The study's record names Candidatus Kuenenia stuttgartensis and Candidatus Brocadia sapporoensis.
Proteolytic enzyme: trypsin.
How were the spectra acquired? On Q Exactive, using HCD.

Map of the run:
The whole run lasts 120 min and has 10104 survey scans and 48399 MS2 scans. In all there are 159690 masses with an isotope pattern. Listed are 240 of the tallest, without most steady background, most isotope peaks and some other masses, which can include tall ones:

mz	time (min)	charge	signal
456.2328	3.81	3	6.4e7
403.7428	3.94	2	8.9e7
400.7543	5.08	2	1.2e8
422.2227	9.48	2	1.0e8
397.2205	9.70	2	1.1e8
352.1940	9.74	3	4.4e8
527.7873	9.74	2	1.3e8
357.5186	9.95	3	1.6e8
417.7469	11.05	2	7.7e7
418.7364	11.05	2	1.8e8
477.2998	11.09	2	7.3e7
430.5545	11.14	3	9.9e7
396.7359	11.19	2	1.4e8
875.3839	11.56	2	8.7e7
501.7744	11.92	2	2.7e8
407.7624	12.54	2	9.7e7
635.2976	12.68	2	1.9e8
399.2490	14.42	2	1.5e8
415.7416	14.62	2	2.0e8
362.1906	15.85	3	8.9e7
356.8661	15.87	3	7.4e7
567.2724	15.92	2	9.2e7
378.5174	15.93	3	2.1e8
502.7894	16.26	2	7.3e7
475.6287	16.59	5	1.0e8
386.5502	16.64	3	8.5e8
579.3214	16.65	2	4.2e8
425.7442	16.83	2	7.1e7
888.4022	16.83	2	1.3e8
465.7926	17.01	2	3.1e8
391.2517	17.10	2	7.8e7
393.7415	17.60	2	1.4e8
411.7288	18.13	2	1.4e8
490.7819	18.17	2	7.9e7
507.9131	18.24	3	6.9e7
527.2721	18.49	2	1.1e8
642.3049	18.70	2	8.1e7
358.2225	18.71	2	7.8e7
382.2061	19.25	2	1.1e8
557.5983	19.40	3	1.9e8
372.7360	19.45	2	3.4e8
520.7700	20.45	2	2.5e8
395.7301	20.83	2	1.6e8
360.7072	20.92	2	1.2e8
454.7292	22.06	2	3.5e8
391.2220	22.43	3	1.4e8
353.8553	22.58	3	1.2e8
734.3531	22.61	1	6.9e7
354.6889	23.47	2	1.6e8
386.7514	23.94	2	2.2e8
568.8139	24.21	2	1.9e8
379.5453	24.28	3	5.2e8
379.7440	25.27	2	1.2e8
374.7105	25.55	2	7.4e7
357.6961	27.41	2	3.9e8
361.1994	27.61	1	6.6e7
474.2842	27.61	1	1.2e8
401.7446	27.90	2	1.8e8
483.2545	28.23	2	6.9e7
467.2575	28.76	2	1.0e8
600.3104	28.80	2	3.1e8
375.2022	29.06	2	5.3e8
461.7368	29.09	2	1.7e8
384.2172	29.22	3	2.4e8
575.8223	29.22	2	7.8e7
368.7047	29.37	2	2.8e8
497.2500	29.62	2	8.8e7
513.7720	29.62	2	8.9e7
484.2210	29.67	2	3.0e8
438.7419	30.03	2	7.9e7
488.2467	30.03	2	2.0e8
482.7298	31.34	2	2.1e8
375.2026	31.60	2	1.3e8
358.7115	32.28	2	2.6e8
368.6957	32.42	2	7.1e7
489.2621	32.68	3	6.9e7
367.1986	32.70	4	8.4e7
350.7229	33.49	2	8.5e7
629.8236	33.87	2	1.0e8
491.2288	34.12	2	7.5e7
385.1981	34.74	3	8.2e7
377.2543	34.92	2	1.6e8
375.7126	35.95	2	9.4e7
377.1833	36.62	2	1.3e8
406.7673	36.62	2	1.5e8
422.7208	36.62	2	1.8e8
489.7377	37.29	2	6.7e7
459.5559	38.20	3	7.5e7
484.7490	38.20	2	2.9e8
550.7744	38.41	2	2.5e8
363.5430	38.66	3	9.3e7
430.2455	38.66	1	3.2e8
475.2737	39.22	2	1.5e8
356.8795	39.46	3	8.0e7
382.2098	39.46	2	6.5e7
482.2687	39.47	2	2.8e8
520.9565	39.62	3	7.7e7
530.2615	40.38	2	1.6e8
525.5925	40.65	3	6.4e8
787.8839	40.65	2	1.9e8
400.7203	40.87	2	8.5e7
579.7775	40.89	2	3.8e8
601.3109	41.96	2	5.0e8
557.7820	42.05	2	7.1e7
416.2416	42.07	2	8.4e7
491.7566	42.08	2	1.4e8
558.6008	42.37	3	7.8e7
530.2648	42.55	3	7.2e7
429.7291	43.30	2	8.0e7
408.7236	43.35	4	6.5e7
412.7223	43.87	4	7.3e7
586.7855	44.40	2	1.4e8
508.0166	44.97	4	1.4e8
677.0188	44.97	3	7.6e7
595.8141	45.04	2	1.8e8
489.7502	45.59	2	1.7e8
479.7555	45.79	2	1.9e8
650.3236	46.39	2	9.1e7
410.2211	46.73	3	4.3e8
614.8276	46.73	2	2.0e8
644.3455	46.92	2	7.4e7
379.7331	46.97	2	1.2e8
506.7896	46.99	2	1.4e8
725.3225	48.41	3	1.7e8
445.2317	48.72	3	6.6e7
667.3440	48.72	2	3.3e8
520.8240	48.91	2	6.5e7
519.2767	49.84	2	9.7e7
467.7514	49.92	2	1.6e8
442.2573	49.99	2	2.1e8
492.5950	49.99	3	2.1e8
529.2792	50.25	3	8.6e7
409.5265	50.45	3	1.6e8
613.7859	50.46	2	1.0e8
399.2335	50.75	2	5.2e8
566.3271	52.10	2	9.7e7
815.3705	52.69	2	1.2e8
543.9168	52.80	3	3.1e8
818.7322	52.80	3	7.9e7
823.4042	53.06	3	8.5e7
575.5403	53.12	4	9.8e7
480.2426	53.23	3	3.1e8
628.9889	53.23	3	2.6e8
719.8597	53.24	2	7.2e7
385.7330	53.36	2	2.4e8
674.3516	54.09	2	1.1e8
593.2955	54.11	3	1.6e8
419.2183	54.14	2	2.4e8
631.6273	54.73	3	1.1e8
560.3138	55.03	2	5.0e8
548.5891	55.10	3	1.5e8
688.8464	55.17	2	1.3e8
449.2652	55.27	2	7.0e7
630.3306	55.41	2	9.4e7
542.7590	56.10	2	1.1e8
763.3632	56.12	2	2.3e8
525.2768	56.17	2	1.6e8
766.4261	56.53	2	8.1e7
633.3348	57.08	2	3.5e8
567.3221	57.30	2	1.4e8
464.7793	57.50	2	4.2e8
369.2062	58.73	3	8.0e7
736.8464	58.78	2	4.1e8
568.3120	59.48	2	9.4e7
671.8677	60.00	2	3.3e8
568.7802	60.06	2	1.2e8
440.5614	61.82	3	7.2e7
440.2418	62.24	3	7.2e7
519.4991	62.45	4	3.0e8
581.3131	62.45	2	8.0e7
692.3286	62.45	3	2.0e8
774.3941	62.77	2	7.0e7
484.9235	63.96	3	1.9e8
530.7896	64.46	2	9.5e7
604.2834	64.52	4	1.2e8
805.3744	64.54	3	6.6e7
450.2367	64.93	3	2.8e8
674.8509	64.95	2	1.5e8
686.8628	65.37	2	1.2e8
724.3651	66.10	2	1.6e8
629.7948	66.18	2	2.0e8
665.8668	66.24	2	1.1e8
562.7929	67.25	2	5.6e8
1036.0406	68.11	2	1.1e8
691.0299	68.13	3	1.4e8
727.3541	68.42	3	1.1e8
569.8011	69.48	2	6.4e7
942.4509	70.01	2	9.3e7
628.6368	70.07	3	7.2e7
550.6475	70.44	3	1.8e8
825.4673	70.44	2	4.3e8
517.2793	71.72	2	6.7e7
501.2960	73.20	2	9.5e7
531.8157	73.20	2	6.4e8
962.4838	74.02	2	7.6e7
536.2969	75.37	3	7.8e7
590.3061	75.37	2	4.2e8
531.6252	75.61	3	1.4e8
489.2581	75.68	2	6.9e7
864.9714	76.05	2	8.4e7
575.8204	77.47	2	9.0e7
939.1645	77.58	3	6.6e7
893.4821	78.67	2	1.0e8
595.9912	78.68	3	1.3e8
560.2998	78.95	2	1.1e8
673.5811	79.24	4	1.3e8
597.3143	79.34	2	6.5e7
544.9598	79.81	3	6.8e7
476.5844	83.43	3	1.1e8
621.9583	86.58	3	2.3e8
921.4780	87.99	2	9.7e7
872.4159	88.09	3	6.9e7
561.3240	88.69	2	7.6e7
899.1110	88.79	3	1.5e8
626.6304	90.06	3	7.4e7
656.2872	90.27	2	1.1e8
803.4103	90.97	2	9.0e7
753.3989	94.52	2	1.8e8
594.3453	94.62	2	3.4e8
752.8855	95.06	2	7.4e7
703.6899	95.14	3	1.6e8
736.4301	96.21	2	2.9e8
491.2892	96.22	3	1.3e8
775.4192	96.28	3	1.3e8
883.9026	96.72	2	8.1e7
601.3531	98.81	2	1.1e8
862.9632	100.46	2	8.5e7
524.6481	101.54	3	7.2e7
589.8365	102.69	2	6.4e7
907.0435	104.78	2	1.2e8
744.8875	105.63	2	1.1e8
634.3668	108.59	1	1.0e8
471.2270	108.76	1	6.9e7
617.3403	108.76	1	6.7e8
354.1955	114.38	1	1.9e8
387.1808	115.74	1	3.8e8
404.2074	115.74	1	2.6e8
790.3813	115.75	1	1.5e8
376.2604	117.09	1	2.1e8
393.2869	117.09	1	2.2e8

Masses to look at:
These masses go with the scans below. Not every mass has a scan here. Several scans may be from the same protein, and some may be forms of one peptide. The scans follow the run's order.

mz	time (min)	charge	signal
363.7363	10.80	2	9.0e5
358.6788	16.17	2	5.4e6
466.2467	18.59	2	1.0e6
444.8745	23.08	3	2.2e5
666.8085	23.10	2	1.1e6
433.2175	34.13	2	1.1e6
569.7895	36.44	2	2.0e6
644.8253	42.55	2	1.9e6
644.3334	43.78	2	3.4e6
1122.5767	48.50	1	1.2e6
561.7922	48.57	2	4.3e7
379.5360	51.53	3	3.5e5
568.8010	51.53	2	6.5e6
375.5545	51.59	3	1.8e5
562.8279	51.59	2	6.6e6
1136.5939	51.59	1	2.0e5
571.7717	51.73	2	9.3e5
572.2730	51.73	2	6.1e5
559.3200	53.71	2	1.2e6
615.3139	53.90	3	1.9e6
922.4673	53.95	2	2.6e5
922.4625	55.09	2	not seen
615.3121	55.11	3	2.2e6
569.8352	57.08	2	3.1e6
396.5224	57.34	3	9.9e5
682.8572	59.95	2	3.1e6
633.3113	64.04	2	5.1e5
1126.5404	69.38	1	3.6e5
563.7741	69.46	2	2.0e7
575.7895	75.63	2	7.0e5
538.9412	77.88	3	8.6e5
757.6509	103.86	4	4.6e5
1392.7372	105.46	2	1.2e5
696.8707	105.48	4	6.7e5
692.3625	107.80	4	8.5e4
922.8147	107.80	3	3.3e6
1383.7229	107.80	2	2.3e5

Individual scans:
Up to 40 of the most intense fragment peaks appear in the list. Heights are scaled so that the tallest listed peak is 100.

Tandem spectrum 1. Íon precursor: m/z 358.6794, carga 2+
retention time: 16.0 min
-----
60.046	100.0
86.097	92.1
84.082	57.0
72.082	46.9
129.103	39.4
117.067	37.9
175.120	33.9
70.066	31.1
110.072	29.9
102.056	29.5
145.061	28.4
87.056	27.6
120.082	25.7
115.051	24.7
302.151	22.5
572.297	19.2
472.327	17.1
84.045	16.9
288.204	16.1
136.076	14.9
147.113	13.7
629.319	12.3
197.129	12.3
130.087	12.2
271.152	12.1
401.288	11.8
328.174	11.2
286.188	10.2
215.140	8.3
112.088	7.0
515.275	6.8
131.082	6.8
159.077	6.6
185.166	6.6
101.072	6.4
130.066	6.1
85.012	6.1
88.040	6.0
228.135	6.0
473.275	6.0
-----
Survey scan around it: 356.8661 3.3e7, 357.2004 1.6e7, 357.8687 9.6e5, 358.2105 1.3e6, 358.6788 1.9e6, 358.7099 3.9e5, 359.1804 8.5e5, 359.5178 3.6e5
Fragment matches: y2 302.151, y4 515.275, y5 572.297, y6 629.319, b2 145.061, a1 60.046, a2 117.067, int(GGR) 271.152, int(GGGR) 328.174, P immonium 70.066, R-NH3 immonium 112.088
Best hit: SGGGRPW [firm, 99%]
Protein: RNA binding protein (rdb1, Q1PYP7, Kuenenia stuttgartiensis)

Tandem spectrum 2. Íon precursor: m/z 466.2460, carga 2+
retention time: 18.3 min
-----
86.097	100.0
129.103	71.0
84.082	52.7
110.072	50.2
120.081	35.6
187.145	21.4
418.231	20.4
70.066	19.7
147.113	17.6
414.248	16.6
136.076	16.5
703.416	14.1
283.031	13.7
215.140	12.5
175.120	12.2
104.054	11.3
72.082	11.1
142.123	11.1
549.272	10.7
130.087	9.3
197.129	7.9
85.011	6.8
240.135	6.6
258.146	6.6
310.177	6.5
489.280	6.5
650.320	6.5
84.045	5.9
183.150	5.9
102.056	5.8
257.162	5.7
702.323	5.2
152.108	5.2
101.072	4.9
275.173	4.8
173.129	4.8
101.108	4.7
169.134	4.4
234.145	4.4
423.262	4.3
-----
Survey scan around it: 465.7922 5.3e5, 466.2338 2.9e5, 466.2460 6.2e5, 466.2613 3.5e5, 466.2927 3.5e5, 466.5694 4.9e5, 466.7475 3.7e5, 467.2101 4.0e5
Fragment matches: none
Best hit: no reliable match

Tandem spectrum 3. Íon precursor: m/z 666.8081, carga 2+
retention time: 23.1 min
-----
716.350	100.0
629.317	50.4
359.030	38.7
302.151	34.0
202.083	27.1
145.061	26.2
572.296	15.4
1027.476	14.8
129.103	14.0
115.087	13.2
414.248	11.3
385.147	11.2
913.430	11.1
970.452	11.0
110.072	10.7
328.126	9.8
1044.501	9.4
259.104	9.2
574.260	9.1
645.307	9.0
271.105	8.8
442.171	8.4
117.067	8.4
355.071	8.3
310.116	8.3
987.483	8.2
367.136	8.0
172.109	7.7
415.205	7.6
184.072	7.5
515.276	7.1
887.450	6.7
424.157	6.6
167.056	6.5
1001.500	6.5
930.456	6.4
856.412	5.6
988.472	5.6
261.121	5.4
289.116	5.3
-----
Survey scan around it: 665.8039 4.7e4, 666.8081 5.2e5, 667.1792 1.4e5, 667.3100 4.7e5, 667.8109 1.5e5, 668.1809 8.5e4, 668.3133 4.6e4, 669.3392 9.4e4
Relative to scan 1, this peptide measures about 616.26 Da heavier. Recurring here: that scan's b2, y2, y4, y5 and y6.
Fragment matches: y2 302.151, y4 515.276, y5 572.296, y6 629.317, y7 716.350, y9 930.456, y10 987.483, y11 1044.501, b2 145.061, b3 202.083, b4 289.116, y8-NH3 856.412, y9-NH3 913.430, y10-NH3 970.452, y11-NH3 1027.476, b3-H2O 184.072, b4-H2O 271.105, b5-H2O 328.126, b6-H2O 385.147, b7-H2O 442.171, a2 117.067, a4 261.121, int(GGSG) 259.104
Best hit: SGGSGGGR(cit)SGGGRPW [good, 90%]
Protein: RNA binding protein (rdb1, Q1PYP7, Kuenenia stuttgartiensis)

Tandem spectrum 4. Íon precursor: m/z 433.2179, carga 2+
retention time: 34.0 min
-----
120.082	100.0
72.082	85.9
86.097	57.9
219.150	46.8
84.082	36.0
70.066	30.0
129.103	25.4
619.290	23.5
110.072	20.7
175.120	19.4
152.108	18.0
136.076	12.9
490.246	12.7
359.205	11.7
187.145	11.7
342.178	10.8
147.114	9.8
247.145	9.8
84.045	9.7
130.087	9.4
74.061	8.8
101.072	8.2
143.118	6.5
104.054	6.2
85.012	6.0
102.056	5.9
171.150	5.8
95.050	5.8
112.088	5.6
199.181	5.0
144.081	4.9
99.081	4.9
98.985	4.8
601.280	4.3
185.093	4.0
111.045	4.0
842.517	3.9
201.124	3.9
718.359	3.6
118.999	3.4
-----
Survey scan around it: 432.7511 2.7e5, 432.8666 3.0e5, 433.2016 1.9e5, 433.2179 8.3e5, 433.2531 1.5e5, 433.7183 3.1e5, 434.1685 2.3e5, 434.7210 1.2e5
Fragment matches: y1 175.120, y3 359.205, y4 490.246, y5 619.290, y6 718.359, b2 247.145, y3-NH3 342.178, y5-H2O 601.280, a2 219.150, int(PS) 185.093, P immonium 70.066, V immonium 72.082, E-H2O immonium 84.045, E immonium 102.056, M immonium 104.054, R-NH3 immonium 112.088, F immonium 120.082
Best hit: FVEMPSR [firm, 99%]
Protein: RNA binding protein (rdb1, Q1PYP7, Kuenenia stuttgartiensis)

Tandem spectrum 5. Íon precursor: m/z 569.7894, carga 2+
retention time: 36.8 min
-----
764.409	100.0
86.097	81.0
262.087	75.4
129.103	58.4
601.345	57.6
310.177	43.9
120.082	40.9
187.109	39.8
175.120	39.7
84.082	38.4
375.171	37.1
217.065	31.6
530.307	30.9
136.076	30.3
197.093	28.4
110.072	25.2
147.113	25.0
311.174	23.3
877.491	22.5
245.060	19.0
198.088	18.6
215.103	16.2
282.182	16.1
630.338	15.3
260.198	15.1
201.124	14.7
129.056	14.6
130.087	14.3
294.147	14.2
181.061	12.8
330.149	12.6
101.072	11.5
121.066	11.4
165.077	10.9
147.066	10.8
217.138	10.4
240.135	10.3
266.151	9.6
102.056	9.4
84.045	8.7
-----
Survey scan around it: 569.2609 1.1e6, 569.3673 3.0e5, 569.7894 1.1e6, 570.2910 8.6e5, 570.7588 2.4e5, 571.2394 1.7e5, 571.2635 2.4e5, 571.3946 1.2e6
Fragment matches: y1 175.120, y5 530.307, y6 601.345, y7 764.409, y8 877.491, b2 262.087, b3 375.171, b2-CH4SO 198.088, b2-NH3 245.060, b3-CH4SO 311.174, L/I immonium 86.097, Y immonium 136.076
Best hit: M(ox)NIYAGNLAR [firm, 99%]
Protein: RNA binding protein (rdb1, Q1PYP7, Kuenenia stuttgartiensis)

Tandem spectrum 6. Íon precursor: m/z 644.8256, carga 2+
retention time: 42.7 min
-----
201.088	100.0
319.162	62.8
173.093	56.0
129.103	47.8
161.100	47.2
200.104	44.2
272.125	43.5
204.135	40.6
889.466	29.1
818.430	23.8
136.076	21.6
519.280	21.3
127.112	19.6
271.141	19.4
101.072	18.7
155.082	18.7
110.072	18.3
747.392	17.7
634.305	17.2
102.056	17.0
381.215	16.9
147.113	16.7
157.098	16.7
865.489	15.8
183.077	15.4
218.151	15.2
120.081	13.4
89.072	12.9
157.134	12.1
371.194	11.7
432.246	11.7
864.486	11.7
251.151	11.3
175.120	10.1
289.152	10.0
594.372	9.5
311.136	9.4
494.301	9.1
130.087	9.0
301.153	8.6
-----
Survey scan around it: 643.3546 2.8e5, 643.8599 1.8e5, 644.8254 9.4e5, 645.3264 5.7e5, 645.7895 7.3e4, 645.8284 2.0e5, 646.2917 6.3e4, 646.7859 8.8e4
Fragment matches: y1 147.113, y2 204.135, y3 319.162, y4 432.246, y5 519.280, y6 634.305, y7 747.392, y8 818.430, y9 889.466, b2 201.088, b3 272.125, y1-H2O 129.103, y1-NH3 130.087, y3-H2O 301.153, b2-H2O 183.077, a2 173.093, int(AQ) 200.104, int(AQA) 271.141, int(AALD) 371.194, Q immonium 101.072, E immonium 102.056
Best hit: AEAQAALDSLN(deam)GK [firm, 99%]
Protein: RNA binding protein (rdb1, Q1PYP7, Kuenenia stuttgartiensis)

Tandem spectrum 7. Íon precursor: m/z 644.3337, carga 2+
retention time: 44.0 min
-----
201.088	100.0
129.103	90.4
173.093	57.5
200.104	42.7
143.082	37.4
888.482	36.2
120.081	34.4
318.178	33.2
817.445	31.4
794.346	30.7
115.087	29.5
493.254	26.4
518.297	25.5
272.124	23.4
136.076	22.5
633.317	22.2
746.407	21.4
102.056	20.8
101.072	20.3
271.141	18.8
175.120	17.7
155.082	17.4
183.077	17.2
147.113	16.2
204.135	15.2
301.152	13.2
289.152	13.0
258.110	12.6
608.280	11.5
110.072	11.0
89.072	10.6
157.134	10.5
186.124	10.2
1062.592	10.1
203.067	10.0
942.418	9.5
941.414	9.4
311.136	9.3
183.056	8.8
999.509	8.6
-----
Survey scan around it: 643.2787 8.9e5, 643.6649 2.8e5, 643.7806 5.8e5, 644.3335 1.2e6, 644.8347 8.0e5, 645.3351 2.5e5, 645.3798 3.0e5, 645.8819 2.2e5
Against scan 6, the neutral mass is about 0.98 Da lighter. Recurring here: that scan's b2, b3, y1 and y2. Moved by the same mass: that scan's y3 to 318.178, y5 to 518.297, y6 to 633.317, y7 to 746.407, y8 to 817.445.
Fragment matches: y1 147.113, y2 204.135, y3 318.178, y5 518.297, y6 633.317, y7 746.407, y8 817.445, y9 888.482, b2 201.088, b3 272.124, y1-H2O 129.103, y2-H2O 186.124, y3-NH3 301.152, y10-NH3 999.509, b2-H2O 183.077, a2 173.093, int(AQ) 200.104, int(DS) 203.067, int(AQA) 271.141, Q immonium 101.072, E immonium 102.056
Best hit: AEAQAALDSLNGK [firm, 99%]
Protein: RNA binding protein (rdb1, Q1PYP7, Kuenenia stuttgartiensis)
Further peaks fit a co-eluting peptide: AADSFGEDGNFR/2 at m/z 643.28, with b2 143.082, y1 175.120, b3 258.110, y4 493.254, y5 608.280, y7 794.346, y8 941.414

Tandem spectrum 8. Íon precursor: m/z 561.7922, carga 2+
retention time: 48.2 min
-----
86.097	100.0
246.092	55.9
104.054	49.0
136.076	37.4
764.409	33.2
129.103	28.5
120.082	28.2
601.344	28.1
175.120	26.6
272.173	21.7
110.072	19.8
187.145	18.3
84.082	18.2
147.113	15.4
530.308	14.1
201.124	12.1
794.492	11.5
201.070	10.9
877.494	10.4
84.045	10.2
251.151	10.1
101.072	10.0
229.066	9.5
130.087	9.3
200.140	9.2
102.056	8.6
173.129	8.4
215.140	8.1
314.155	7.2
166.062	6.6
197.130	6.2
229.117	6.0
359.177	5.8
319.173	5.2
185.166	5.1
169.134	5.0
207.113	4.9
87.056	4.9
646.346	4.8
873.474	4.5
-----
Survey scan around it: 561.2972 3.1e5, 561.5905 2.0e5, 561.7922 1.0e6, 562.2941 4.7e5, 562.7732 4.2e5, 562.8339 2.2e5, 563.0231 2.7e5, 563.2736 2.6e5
Relative to scan 5, this peptide measures about 15.99 Da lighter. Recurring here: that scan's y1, y5, y6, y7 and y8. Moved by the same mass: scan 5's b2 to 246.092, b3 to 359.177.
Fragment matches: y1 175.120, y5 530.308, y6 601.344, y7 764.409, y8 877.494, b2 246.092, b3 359.177, b2-NH3 229.066, L/I immonium 86.097, N immonium 87.056, M immonium 104.054, Y immonium 136.076
Best hit: MNIYAGNLAR [firm, 99%]
Protein: RNA binding protein (rdb1, Q1PYP7, Kuenenia stuttgartiensis)

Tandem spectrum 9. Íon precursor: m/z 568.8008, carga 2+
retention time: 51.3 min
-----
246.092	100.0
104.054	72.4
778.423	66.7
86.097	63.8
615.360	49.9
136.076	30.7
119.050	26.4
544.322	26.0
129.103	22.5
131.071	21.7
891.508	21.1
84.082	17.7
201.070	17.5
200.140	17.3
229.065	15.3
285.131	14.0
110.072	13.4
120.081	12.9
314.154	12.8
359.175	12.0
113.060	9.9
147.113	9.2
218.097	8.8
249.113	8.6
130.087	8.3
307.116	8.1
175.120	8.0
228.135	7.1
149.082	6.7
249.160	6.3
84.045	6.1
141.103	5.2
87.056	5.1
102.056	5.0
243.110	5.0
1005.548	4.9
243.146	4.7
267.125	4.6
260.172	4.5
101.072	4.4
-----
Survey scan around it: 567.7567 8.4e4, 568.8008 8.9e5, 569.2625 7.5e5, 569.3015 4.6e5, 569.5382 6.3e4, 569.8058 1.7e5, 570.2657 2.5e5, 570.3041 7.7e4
Compared with scan 8, this peptide measures about 14.02 Da heavier. Shared peaks include scan 8's b2 and b3. Shifted by that mass: scan 8's y5 to 544.322, y6 to 615.360, y7 to 778.423, y8 to 891.508.
Fragment matches: y2 260.172, y5 544.322, y6 615.360, y7 778.423, y8 891.508, y9 1005.548, b2 246.092, b3 359.175, y2-NH3 243.146, b2-NH3 229.065, a2 218.097, int(NI-CO) 200.140, int(NI) 228.135, int(AGN) 243.110, L/I immonium 86.097, N immonium 87.056, M immonium 104.054, Y immonium 136.076
Best hit: MNIYAGNLAR(me) [tentative, 60%]
Protein: RNA binding protein (rdb1, Q1PYP7, Kuenenia stuttgartiensis), if the peptide is right

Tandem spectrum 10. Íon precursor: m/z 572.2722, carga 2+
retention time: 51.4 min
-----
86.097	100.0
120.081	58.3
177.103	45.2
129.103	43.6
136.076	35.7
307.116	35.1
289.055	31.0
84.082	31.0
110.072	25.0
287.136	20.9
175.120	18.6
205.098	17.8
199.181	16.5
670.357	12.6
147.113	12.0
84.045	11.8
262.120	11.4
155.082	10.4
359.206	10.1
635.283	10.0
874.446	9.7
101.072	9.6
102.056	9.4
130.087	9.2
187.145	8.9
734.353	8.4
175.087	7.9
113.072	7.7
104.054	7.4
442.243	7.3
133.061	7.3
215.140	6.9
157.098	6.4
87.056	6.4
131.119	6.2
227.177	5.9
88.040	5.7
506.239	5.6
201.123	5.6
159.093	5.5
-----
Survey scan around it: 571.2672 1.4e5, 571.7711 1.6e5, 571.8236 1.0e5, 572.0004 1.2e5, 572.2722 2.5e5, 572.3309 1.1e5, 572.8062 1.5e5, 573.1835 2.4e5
Fragment matches: y1 175.120, y3 359.206, y4 506.239, y5 635.283, y6 734.353, b2 205.098, b3 262.120, y4-CH4SO 442.243, y6-CH4SO 670.357, y8-CH4SO 874.446, a2 177.103, E-H2O immonium 84.045, E immonium 102.056, M immonium 104.054, F immonium 120.081
Best hit: GFGFVEM(ox)PSR selected as M+1 [good, 95%]
Protein: RNA binding protein (rdb1, Q1PYP7, Kuenenia stuttgartiensis)

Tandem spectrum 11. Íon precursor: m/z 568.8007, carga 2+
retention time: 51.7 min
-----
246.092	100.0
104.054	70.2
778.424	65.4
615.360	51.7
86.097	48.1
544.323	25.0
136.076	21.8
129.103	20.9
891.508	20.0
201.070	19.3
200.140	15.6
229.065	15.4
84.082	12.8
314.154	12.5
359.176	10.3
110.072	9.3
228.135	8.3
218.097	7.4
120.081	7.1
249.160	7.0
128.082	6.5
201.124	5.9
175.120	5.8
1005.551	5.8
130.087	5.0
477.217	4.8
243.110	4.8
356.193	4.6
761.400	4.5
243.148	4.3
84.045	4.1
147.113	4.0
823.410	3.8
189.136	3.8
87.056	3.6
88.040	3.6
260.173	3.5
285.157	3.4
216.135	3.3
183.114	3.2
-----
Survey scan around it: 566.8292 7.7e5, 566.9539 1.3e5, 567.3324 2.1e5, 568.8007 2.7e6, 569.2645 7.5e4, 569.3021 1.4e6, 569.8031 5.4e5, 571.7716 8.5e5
Compared with scan 8, this peptide measures about 14.02 Da heavier. Recurring here: that scan's b2 and b3. Shifted by that mass: scan 8's y1 to 189.136, y5 to 544.323, y6 to 615.360, y7 to 778.424, y8 to 891.508.
Fragment matches: y1 189.136, y2 260.173, y5 544.323, y6 615.360, y7 778.424, y8 891.508, y9 1005.551, b2 246.092, b3 359.176, y2-NH3 243.148, y7-NH3 761.400, b2-NH3 229.065, a2 218.097, int(NI-CO) 200.140, int(NI) 228.135, int(AGN) 243.110, int(GNL) 285.157, int(AGNL) 356.193, L/I immonium 86.097, N immonium 87.056, M immonium 104.054, Y immonium 136.076
Best hit: MNIYAGNLAR(me) [good, 85%]
Protein: RNA binding protein (rdb1, Q1PYP7, Kuenenia stuttgartiensis)

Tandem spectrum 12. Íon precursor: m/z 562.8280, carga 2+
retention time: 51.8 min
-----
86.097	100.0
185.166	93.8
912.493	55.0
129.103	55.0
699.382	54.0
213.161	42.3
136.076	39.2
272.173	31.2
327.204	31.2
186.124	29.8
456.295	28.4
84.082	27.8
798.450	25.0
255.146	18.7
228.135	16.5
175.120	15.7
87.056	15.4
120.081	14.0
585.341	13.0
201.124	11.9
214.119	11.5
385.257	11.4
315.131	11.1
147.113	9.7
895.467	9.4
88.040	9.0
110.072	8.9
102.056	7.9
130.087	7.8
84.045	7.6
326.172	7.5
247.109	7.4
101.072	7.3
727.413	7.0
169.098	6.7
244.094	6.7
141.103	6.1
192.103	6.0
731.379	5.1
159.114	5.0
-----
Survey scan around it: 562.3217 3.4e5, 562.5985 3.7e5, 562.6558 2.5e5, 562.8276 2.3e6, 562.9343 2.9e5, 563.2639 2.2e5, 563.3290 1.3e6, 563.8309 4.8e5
Fragment matches: y1 175.120, y2 272.173, y3 385.257, y4 456.295, y5 585.341, y6 699.382, y7 798.450, y8 912.493, b2 213.161, b3 327.204, y2-NH3 255.146, y8-NH3 895.467, a2 185.166, int(NV-CO) 186.124, int(NV) 214.119, int(LN) 228.135, int(NE) 244.094, int(NEA) 315.131, E-H2O immonium 84.045, L/I immonium 86.097, N immonium 87.056, E immonium 102.056
Best hit: VLNVNEALPR [firm, 99%]
Protein: RNA binding protein (rdb1, Q1PYP7, Kuenenia stuttgartiensis)

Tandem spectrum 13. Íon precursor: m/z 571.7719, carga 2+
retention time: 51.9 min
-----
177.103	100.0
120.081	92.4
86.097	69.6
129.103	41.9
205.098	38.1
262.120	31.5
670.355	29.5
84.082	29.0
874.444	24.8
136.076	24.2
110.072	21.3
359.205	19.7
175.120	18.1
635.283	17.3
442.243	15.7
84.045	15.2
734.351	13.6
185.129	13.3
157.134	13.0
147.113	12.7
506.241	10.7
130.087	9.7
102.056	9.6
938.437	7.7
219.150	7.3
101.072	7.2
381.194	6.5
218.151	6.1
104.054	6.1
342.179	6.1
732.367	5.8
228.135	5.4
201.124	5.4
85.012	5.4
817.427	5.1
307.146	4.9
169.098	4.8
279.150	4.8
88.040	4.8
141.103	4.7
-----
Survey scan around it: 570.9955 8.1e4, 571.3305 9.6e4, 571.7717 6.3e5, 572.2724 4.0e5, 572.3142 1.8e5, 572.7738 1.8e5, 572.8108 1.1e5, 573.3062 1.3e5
Fragment matches: y1 175.120, y3 359.205, y4 506.241, y5 635.283, y6 734.351, y8 938.437, b2 205.098, b3 262.120, y3-NH3 342.179, y4-CH4SO 442.243, y6-CH4SO 670.355, y7-CH4SO 817.427, y8-CH4SO 874.444, a2 177.103, E-H2O immonium 84.045, E immonium 102.056, M immonium 104.054, F immonium 120.081
Best hit: GFGFVEM(ox)PSR [firm, 99%]
Protein: RNA binding protein (rdb1, Q1PYP7, Kuenenia stuttgartiensis)

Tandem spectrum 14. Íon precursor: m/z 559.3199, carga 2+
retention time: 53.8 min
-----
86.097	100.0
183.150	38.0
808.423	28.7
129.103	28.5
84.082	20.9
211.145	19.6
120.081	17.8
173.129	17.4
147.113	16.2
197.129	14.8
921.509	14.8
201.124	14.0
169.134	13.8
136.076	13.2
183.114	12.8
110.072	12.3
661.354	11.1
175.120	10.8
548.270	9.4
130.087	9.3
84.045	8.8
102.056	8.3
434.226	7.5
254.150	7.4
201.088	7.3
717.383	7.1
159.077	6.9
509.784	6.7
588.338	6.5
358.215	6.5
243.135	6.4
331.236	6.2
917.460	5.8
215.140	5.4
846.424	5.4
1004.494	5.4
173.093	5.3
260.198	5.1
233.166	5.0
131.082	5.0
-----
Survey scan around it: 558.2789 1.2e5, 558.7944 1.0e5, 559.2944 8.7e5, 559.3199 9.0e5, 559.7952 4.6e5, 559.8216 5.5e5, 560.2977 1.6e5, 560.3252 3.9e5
Fragment matches: y1 147.113, y4 434.226, y5 548.270, y6 661.354, y7 808.423, y8 921.509, y9^2+ 509.784, b2 197.129, y1-H2O 129.103, y1-NH3 130.087, a2 169.134, int(TG-CO) 131.082, int(TG) 159.077, int(PL-CO) 183.150, int(PL) 211.145, int(PLF) 358.215, E-H2O immonium 84.045, K-NH3 immonium 84.082, L/I immonium 86.097, E immonium 102.056, F immonium 120.081
Best hit: VPLFINTGEK [firm, 99%]
Protein: Elongation factor P (efp, Q1Q3K7, Kuenenia stuttgartiensis)

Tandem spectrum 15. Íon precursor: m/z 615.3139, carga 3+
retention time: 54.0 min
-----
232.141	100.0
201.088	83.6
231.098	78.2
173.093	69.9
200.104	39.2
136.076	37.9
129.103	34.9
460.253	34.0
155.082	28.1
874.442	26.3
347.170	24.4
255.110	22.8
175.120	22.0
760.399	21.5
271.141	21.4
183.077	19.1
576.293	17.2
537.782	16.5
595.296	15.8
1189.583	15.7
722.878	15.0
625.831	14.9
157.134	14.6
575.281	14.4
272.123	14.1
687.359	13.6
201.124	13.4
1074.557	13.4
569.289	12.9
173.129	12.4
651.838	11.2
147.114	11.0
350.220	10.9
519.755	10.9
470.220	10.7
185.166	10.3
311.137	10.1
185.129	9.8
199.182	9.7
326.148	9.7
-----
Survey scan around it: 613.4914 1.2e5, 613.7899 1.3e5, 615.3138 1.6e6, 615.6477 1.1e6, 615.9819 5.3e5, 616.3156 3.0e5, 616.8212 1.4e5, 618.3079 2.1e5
Compared with scan 6, this peptide measures about 555.28 Da heavier. Recurring here: that scan's b2 and b3. Moved by the same mass: that scan's y3 to 874.442 (y8 here), y5 to 1074.557 (y10 here), y6 to 1189.583 (y11 here).
Fragment matches: y1 175.120, y2 232.141, y3 347.170, y4 460.253, y5 575.281, y7 760.399, y8 874.442, y10 1074.557, y10^2+ 537.782, y11 1189.583, y11^2+ 595.296, y12^2+ 651.838, y13^2+ 687.359, y14^2+ 722.878, b2 201.088, b3 272.123, b2-H2O 183.077, a2 173.093, int(AL-CO) 157.134, int(SL-CO) 173.129, int(AL) 185.129, int(AQ) 200.104, int(SL) 201.124, int(AQA) 271.141
Best hit: AEAQAALDSLNGKDLN(deam)GR [firm, 99%]
Protein: RNA binding protein (rdb1, Q1PYP7, Kuenenia stuttgartiensis)

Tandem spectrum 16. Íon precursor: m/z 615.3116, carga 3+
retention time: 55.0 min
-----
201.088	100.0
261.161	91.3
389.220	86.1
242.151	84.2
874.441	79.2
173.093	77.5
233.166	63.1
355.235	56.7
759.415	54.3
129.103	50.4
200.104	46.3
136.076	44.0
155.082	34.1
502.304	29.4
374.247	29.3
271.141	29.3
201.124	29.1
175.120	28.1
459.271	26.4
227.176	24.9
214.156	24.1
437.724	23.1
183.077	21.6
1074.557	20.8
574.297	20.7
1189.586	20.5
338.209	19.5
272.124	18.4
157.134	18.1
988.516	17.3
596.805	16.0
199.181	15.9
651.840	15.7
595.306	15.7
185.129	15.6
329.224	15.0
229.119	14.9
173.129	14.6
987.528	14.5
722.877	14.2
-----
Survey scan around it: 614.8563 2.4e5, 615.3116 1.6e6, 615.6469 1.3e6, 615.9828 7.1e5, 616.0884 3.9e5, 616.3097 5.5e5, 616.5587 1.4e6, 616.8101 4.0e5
Same precursor as scan 15. A modification may sit on another residue here, which would move the fragments between the two sites. The peaks in common include that scan's b2, b3, y1, y8, y10, y11, y12^2+ and y14^2+.
Fragment matches: y1 175.120, y4 459.271, y5 574.297, y7 759.415, y8 874.441, y8^2+ 437.724, y9 987.528, y10 1074.557, y11 1189.586, y12^2+ 651.840, y14^2+ 722.877, b2 201.088, b3 272.124, b2-H2O 183.077, a2 173.093, int(AQA) 271.141
Best hit: AEAQAALDSLN(deam)GKDLNGR [firm, 99%]
Protein: RNA binding protein (rdb1, Q1PYP7, Kuenenia stuttgartiensis)

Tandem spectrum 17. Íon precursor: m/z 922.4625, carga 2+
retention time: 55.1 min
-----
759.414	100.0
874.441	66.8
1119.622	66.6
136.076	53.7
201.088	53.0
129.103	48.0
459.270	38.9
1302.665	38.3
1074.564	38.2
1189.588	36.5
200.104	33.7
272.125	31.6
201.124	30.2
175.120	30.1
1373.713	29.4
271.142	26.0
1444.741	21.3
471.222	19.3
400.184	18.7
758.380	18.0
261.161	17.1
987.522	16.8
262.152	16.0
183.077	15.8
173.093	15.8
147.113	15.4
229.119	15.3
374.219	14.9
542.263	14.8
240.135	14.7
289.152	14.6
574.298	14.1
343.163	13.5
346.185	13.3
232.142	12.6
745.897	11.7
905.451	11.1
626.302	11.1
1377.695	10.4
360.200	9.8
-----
The same neutral mass as scan 16, at another charge and at about the same time. Recurring here: scan 16's y1, y4, y5, y7, y8, y9, y10 and y11.
Fragment matches: y1 175.120, y2 232.142, y3 346.185, y4 459.270, y5 574.298, y7 759.414, y8 874.441, y9 987.522, y10 1074.564, y11 1189.588, y12 1302.665, y13 1373.713, y14 1444.741, b2 201.088, b3 272.125, b4 400.184, b5 471.222, b6 542.263, b2-H2O 183.077, a2 173.093, int(AQ) 200.104, int(SL) 201.124, int(LD) 229.119, int(AQA) 271.142, int(DLN) 343.163
Best hit: AEAQAALDSLN(deam)GKDLNGR [firm, 99%]
Protein: RNA binding protein (rdb1, Q1PYP7, Kuenenia stuttgartiensis)

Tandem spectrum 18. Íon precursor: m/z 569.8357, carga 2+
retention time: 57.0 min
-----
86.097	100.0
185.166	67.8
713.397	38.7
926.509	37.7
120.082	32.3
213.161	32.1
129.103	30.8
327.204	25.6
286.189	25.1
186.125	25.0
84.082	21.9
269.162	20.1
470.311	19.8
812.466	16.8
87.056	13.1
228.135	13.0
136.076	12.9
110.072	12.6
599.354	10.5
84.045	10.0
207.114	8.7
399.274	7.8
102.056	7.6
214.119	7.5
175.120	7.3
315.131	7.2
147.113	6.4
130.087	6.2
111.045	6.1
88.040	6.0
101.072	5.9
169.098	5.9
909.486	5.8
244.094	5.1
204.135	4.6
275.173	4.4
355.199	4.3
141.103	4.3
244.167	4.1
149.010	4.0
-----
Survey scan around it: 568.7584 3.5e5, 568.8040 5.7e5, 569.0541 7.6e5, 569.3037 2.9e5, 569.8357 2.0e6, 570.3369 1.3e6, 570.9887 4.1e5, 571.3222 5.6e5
Against scan 12, this peptide measures about 14.02 Da heavier. Recurring here: scan 12's b2 and b3. Moved by the same mass: scan 12's y2 to 286.189, y3 to 399.274, y4 to 470.311, y5 to 599.354, y6 to 713.397.
Fragment matches: y2 286.189, y3 399.274, y4 470.311, y5 599.354, y6 713.397, y7 812.466, y8 926.509, b2 213.161, b3 327.204, y2-NH3 269.162, y8-NH3 909.486, a2 185.166, int(NV-CO) 186.125, int(NV) 214.119, int(LN) 228.135, int(NE) 244.094, int(NEA) 315.131, E-H2O immonium 84.045, L/I immonium 86.097, N immonium 87.056, E immonium 102.056
Best hit: VLNVNEALPR(me) [fair, 65%]
Protein: RNA binding protein (rdb1, Q1PYP7, Kuenenia stuttgartiensis), if the peptide is right

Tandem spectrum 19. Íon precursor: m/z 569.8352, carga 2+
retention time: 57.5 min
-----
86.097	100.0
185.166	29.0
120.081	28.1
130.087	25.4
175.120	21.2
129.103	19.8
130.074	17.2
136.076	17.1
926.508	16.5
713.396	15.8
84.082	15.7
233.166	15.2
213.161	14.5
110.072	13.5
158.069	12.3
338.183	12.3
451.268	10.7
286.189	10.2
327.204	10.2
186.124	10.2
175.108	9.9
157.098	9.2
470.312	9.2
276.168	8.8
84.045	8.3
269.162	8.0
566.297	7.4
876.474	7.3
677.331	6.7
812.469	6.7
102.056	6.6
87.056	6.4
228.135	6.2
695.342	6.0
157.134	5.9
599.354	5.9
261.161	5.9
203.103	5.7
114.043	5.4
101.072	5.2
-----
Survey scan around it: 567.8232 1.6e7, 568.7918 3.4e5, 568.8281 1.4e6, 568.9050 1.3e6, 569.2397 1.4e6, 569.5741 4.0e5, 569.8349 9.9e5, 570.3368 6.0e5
Relative to scan 12, the neutral mass is about 14.01 Da heavier. Shared peaks include scan 12's b2 and b3. Moved by the same mass: scan 12's y2 to 286.189, y4 to 470.312, y5 to 599.354, y6 to 713.396, y7 to 812.469.
Fragment matches: y2 286.189, y4 470.312, y5 599.354, y6 713.396, y7 812.469, y8 926.508, b2 213.161, b3 327.204, y2-NH3 269.162, a2 185.166, int(LN) 228.135, E-H2O immonium 84.045, L/I immonium 86.097, N immonium 87.056, E immonium 102.056
Best hit: VLNVNEALPR(me) [fair, 65%]
Protein: RNA binding protein (rdb1, Q1PYP7, Kuenenia stuttgartiensis), if the peptide is right

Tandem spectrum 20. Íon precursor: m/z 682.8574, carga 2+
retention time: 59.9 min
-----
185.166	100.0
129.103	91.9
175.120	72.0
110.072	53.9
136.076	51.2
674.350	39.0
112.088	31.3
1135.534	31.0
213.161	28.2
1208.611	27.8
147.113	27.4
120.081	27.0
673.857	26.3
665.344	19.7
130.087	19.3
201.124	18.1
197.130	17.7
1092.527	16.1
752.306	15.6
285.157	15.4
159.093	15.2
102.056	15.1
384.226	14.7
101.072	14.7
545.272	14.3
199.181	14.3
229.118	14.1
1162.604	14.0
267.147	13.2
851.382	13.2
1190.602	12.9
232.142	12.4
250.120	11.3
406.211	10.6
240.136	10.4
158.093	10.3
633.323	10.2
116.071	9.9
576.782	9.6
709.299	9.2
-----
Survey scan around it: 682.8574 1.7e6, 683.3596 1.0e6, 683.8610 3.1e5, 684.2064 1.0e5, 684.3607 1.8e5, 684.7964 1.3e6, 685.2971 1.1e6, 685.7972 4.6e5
Fragment matches: none
Best hit: no peptide assigned

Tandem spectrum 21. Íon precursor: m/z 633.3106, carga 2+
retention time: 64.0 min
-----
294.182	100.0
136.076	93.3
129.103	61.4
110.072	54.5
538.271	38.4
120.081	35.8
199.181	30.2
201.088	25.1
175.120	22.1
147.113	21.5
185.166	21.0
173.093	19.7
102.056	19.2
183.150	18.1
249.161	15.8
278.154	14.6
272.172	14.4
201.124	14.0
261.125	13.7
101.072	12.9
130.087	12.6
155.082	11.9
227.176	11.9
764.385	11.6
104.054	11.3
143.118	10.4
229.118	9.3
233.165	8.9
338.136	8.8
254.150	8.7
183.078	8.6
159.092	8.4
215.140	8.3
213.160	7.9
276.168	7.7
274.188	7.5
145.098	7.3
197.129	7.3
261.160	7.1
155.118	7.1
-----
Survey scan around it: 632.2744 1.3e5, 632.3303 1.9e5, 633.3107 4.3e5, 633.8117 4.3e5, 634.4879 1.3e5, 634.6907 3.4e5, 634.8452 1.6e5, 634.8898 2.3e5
Fragment matches: y1 147.113, y2 278.154, y4 538.271, b2 201.088, y1-H2O 129.103, y1-NH3 130.087, y2-NH3 261.125, b2-H2O 183.078, a1 102.056, a2 173.093, M immonium 104.054, Y immonium 136.076
Best hit: EAVEDAIPYMK [good, 90%]
Protein: Elongation factor P (efp, Q1Q3K7, Kuenenia stuttgartiensis)

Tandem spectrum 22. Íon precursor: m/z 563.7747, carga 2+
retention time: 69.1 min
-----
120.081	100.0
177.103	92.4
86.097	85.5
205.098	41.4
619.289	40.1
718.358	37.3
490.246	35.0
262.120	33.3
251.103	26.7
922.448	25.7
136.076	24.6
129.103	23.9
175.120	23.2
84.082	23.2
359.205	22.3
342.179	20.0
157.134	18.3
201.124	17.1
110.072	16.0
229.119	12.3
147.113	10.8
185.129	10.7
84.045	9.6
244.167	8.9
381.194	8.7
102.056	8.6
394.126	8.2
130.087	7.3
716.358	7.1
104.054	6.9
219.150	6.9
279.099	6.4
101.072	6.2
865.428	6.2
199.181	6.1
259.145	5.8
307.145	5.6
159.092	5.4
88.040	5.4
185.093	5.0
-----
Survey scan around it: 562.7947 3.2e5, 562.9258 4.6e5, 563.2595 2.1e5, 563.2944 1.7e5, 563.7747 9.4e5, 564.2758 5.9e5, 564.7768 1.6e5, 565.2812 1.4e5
Against scan 13, this peptide measures about 15.99 Da lighter. Recurring here: that scan's b2, b3, y1 and y3. Moved by the same mass: scan 13's y4 to 490.246, y5 to 619.289, y6 to 718.358, y8 to 922.448.
Fragment matches: y1 175.120, y3 359.205, y4 490.246, y5 619.289, y6 718.358, y7 865.428, y8 922.448, b2 205.098, b3 262.120, y3-NH3 342.179, a2 177.103, int(PS) 185.093, int(VE-CO) 201.124, int(VE) 229.119, E-H2O immonium 84.045, E immonium 102.056, M immonium 104.054, F immonium 120.081
Best hit: GFGFVEMPSR [firm, 99%]
Protein: RNA binding protein (rdb1, Q1PYP7, Kuenenia stuttgartiensis)

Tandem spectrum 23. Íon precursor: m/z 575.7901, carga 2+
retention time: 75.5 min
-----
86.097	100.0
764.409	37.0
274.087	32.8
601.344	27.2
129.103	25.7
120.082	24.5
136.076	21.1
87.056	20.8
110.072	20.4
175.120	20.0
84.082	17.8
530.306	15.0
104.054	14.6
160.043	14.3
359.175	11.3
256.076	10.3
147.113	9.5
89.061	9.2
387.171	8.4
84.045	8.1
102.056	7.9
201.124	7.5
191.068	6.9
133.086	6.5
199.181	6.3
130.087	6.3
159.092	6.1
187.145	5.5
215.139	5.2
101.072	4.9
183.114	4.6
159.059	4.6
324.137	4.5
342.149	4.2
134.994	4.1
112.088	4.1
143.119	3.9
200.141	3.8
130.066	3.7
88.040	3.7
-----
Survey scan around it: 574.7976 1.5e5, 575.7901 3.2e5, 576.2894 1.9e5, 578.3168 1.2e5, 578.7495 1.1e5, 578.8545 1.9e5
Relative to scan 8, the neutral mass is about 28.00 Da heavier. Shared peaks include that scan's y1, y5, y6 and y7. Moved by the same mass: scan 8's b2 to 274.087, b3 to 387.171.
Fragment matches: y1 175.120, y5 530.306, y6 601.344, y7 764.409, b1 160.043, b2 274.087, b3 387.171, b2-H2O 256.076, a3 359.175, L/I immonium 86.097, N immonium 87.056, M immonium 104.054, R-NH3 immonium 112.088, Y immonium 136.076
Best hit: (fo)-MNIYAGNLAR [good, 90%]
Protein: RNA binding protein (rdb1, Q1PYP7, Kuenenia stuttgartiensis)

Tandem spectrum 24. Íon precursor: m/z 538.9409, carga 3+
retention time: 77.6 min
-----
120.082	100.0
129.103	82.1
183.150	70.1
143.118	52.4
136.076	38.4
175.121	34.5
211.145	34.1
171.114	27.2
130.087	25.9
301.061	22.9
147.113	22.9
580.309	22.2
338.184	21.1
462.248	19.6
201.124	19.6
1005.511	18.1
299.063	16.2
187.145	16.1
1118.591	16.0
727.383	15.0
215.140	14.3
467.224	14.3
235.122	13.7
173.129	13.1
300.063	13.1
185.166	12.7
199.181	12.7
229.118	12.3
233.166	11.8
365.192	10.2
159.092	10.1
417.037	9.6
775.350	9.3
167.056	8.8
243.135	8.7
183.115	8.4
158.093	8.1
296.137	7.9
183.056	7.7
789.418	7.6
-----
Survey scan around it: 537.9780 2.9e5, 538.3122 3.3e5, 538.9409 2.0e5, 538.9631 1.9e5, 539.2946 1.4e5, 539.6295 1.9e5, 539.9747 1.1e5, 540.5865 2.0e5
Fragment matches: y1 175.121, y2 338.184, y3 467.224, y4 580.309, y5 727.383, b7 775.350, y1-NH3 158.093, F immonium 120.082, Y immonium 136.076
Best hit: STDKVEDIFLEYR [firm, 99%]
Protein: Elongation factor P (efp, Q1Q3K7, Kuenenia stuttgartiensis)

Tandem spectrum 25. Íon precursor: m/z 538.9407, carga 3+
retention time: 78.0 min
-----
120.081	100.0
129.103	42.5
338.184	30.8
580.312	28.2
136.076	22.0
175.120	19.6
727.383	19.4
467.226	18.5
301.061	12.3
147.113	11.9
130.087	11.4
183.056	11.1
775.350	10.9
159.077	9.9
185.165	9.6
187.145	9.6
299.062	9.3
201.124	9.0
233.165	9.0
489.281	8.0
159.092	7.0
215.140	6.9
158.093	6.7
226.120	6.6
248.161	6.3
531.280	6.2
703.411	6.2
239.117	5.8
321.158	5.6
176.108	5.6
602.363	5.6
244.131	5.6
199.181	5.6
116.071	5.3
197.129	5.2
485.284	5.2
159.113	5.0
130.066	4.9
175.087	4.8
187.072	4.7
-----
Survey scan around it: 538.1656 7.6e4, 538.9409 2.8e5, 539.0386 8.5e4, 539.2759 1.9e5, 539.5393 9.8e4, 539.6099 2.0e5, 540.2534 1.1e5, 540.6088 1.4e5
Same precursor as scan 24 and at about the same time. The peaks in common include scan 24's b7, y1, y2, y3, y4 and y5.
Fragment matches: y1 175.120, y2 338.184, y3 467.226, y4 580.312, y5 727.383, b5 531.280, b7 775.350, y1-NH3 158.093, y2-NH3 321.158, int(DK) 244.131, F immonium 120.081, Y immonium 136.076
Best hit: STDKVEDIFLEYR [firm, 99%]
Protein: Elongation factor P (efp, Q1Q3K7, Kuenenia stuttgartiensis)

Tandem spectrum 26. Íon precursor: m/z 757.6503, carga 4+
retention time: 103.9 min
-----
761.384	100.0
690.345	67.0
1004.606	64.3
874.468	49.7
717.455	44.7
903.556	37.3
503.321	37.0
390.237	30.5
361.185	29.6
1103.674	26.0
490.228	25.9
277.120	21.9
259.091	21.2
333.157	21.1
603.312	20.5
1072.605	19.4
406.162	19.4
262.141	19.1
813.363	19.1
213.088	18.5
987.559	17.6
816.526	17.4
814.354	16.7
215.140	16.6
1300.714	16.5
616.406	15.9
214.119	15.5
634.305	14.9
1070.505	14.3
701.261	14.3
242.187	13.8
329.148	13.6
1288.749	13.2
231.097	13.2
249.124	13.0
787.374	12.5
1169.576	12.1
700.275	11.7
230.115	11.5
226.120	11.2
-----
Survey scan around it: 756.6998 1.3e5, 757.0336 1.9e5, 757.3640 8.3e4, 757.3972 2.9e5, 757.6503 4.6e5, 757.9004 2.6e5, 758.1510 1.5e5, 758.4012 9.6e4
Fragment matches: y2 262.141, y3 390.237, y4 503.321, y5 616.406, y6 717.455, y7 816.526, y8 903.556, y9 1004.606, y10 1103.674, y12 1288.749, b2 230.115, b2-NH3 213.088, b6-NH3 701.261, b7-H2O 813.363, b7-NH3 814.354, b9-NH3 1070.505, b10-NH3 1169.576, b13-H2O^2+ 787.374, int(TI) 215.140, int(TE) 231.097, int(LK) 242.187, int(FE-CO) 249.124, int(FE) 277.120, int(FGQ) 333.157, int(FEE) 406.162
Best hit: QTTEEELKQVFEEFGQVTSVTIIKDK selected as M+1 [good, 90%]
Protein: RNA binding protein (rdb1, Q1PYP7, Kuenenia stuttgartiensis)

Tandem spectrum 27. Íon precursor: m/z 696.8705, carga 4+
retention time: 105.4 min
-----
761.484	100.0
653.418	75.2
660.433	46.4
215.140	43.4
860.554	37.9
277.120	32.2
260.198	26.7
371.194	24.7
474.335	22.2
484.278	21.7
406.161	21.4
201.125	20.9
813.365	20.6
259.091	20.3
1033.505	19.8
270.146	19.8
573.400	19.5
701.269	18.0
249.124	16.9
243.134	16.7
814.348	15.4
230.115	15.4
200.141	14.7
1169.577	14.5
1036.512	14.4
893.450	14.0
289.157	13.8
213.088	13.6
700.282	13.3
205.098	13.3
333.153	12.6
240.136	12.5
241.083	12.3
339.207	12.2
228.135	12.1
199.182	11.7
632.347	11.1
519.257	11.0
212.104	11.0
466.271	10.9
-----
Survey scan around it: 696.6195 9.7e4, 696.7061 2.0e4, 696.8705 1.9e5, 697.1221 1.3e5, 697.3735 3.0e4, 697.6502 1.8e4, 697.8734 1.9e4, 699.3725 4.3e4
Fragment matches: y2 260.198, y4 474.335, y5 573.400, y6 660.433, y7 761.484, y8 860.554, b2 230.115, b2-H2O 212.104, b2-NH3 213.088, b6-H2O 700.282, b6-NH3 701.269, b7-H2O 813.365, b7-NH3 814.348, b10-NH3 1169.577, int(QV-CO) 200.141, int(VT) 201.125, int(FG) 205.098, int(TI) 215.140, int(QV) 228.135, int(EL) 243.134, int(FE-CO) 249.124, int(FE) 277.120, int(FEE) 406.161
Best hit: QTTEEELKQVFEEFGQVTSVTIIK selected as M+1 [good, 90%]
Protein: RNA binding protein (rdb1, Q1PYP7, Kuenenia stuttgartiensis)

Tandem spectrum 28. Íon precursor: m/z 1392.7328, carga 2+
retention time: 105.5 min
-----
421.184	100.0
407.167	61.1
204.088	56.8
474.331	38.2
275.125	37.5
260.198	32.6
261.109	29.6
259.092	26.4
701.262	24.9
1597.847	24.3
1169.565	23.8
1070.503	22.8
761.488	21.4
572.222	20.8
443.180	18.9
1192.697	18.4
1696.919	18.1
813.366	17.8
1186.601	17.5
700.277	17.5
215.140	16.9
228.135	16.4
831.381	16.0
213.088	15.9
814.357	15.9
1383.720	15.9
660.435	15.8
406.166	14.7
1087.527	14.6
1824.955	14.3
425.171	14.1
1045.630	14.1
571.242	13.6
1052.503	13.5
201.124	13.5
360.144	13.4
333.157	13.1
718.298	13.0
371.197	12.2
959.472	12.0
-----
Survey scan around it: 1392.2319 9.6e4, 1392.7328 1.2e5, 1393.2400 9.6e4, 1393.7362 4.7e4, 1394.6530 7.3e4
Fragment matches: y2 260.198, y4 474.331, y6 660.435, y7 761.488, y10 1045.630, y11 1192.697, y14 1597.847, y15 1696.919, y16 1824.955, b6 718.298, b7 831.381, b8 959.472, b9 1087.527, b10 1186.601, b2-NH3 213.088, b4-NH3 443.180, b5-H2O 571.242, b5-NH3 572.222, b6-H2O 700.277, b6-NH3 701.262, b7-H2O 813.366, b7-NH3 814.357, b9-NH3 1070.503, b10-NH3 1169.565, p-NH3^2+ 1383.720, int(VT) 201.124, int(TI) 215.140, int(QV) 228.135, int(EE) 259.092, int(FGQ) 333.157, int(TEE) 360.144, int(FEE) 406.166
Best hit: QTTEEELKQVFEEFGQVTSVTIIK selected as M+1 [good, 90%]
Protein: RNA binding protein (rdb1, Q1PYP7, Kuenenia stuttgartiensis)

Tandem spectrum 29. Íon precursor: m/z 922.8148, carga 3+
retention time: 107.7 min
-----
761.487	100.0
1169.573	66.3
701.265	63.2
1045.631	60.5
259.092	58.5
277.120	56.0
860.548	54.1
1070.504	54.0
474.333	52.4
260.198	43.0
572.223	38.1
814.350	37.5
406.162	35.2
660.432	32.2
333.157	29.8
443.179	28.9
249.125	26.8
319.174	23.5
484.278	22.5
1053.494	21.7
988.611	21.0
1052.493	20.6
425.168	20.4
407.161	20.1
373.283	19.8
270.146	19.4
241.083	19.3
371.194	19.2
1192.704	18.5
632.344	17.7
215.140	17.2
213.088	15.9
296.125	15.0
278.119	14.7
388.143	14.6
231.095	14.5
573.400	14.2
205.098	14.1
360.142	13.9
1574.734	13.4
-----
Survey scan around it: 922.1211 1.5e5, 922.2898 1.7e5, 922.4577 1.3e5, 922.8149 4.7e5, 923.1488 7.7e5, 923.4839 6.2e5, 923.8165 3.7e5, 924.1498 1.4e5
Fragment matches: y2 260.198, y3 373.283, y4 474.333, y5 573.400, y6 660.432, y7 761.487, y8 860.548, y9 988.611, y10 1045.631, y11 1192.704, b2 213.088, b4 443.179, b5 572.223, b6 701.265, b7 814.350, b9 1070.504, b10 1169.573, b13 1574.734, b3-H2O 296.125, b4-H2O 425.168, b9-H2O 1052.493, int(FG) 205.098, int(TI) 215.140, int(EE-H2O) 241.083, int(FE-CO) 249.125, int(EE) 259.092, int(FE) 277.120, int(FGQ) 333.157, int(TEE) 360.142, int(FEE) 406.162, b9-H2O iso1 1053.494
Best hit: (pyro)-QTTEEELKQVFEEFGQVTSVTIIK [firm, 99%]
Protein: RNA binding protein (rdb1, Q1PYP7, Kuenenia stuttgartiensis)

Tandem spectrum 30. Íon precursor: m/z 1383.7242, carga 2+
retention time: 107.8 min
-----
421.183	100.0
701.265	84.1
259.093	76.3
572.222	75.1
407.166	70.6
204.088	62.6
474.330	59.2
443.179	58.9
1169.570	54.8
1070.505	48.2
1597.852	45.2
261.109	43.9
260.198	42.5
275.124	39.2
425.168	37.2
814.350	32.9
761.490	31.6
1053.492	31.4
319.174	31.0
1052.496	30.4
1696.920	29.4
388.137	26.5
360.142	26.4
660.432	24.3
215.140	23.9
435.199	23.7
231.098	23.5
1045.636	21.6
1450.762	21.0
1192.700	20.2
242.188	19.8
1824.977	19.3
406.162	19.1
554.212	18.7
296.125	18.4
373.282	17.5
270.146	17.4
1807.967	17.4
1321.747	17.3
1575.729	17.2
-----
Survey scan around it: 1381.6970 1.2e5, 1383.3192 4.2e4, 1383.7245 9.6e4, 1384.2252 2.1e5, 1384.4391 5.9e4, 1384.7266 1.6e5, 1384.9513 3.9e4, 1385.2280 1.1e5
The same neutral mass as scan 29, in a different charge state and at about the same time. The peaks in common include that scan's b9, b10, y2, y3, y4, y6, y10 and y11.
Fragment matches: y2 260.198, y3 373.282, y4 474.330, y6 660.432, y10 1045.636, y11 1192.700, y12 1321.747, y14 1597.852, y15 1696.920, y16 1824.977, b4 443.179, b5 572.222, b6 701.265, b7 814.350, b9 1070.505, b10 1169.570, y2-H2O 242.188, y16-NH3 1807.967, b3-H2O 296.125, b4-H2O 425.168, b5-H2O 554.212, b9-H2O 1052.496, int(TI) 215.140, int(TE) 231.098, int(EE) 259.093, int(TEE) 360.142, int(EEE) 388.137, int(FEE) 406.162, b9-H2O iso1 1053.492
Best hit: (pyro)-QTTEEELKQVFEEFGQVTSVTIIK [good, 90%]
Protein: RNA binding protein (rdb1, Q1PYP7, Kuenenia stuttgartiensis)

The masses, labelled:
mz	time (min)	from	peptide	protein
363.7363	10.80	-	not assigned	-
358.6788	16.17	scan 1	SGGGRPW	rdb1
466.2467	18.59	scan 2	not assigned	-
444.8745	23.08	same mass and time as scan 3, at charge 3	SGGSGGGR(cit)SGGGRPW	rdb1
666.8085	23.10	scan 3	SGGSGGGR(cit)SGGGRPW	rdb1
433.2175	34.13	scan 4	FVEMPSR	rdb1
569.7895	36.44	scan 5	M(ox)NIYAGNLAR	rdb1
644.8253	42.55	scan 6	AEAQAALDSLN(deam)GK	rdb1
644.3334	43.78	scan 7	AEAQAALDSLNGK	rdb1
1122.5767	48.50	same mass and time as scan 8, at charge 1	MNIYAGNLAR	rdb1
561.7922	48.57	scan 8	MNIYAGNLAR	rdb1
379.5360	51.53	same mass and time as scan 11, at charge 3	MNIYAGNLAR(me)	rdb1
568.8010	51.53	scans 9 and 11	MNIYAGNLAR(me)	rdb1
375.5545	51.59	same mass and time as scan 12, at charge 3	VLNVNEALPR	rdb1
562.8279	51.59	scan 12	VLNVNEALPR	rdb1
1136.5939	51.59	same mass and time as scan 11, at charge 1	MNIYAGNLAR(me)	rdb1
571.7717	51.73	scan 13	GFGFVEM(ox)PSR	rdb1
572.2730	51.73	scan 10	GFGFVEM(ox)PSR selected as M+1	rdb1
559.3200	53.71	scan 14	VPLFINTGEK	efp
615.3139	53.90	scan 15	AEAQAALDSLNGKDLN(deam)GR	rdb1
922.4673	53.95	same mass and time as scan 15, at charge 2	AEAQAALDSLNGKDLN(deam)GR	rdb1
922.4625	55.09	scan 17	AEAQAALDSLN(deam)GKDLNGR	rdb1
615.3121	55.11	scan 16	AEAQAALDSLN(deam)GKDLNGR	rdb1
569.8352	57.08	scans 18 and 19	VLNVNEALPR(me) (uncertain)	rdb1, if the peptide is right
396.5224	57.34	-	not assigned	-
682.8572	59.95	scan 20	not assigned	-
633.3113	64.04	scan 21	EAVEDAIPYMK	efp
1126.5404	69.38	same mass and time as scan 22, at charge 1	GFGFVEMPSR	rdb1
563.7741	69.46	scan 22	GFGFVEMPSR	rdb1
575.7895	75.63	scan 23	(fo)-MNIYAGNLAR	rdb1
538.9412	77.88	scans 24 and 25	STDKVEDIFLEYR	efp
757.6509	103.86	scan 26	QTTEEELKQVFEEFGQVTSVTIIKDK selected as M+1	rdb1
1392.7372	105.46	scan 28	QTTEEELKQVFEEFGQVTSVTIIK selected as M+1	rdb1
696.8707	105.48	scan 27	QTTEEELKQVFEEFGQVTSVTIIK selected as M+1	rdb1
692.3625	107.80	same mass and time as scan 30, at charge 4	(pyro)-QTTEEELKQVFEEFGQVTSVTIIK	rdb1
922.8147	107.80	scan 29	(pyro)-QTTEEELKQVFEEFGQVTSVTIIK	rdb1
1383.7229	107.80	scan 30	(pyro)-QTTEEELKQVFEEFGQVTSVTIIK	rdb1

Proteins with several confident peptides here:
- Scans 1, 3, 4, 5, 6, 7, 8, 10, 11, 12, 13, 15, 16, 17, 22, 23, 26, 27, 28, 29 and 30: 10 peptides of RNA binding protein (rdb1, Q1PYP7, Kuenenia stuttgartiensis). These scans cover residues 1-36, 43-80 and 112-126 of its 126 residues. Scans 9, 18 and 19 may belong here too.
- Scans 14, 21, 24 and 25: 3 peptides of Elongation factor P (efp, Q1Q3K7, Kuenenia stuttgartiensis). These scans cover residues 56-68, 96-106 and 162-171 of its 185 residues.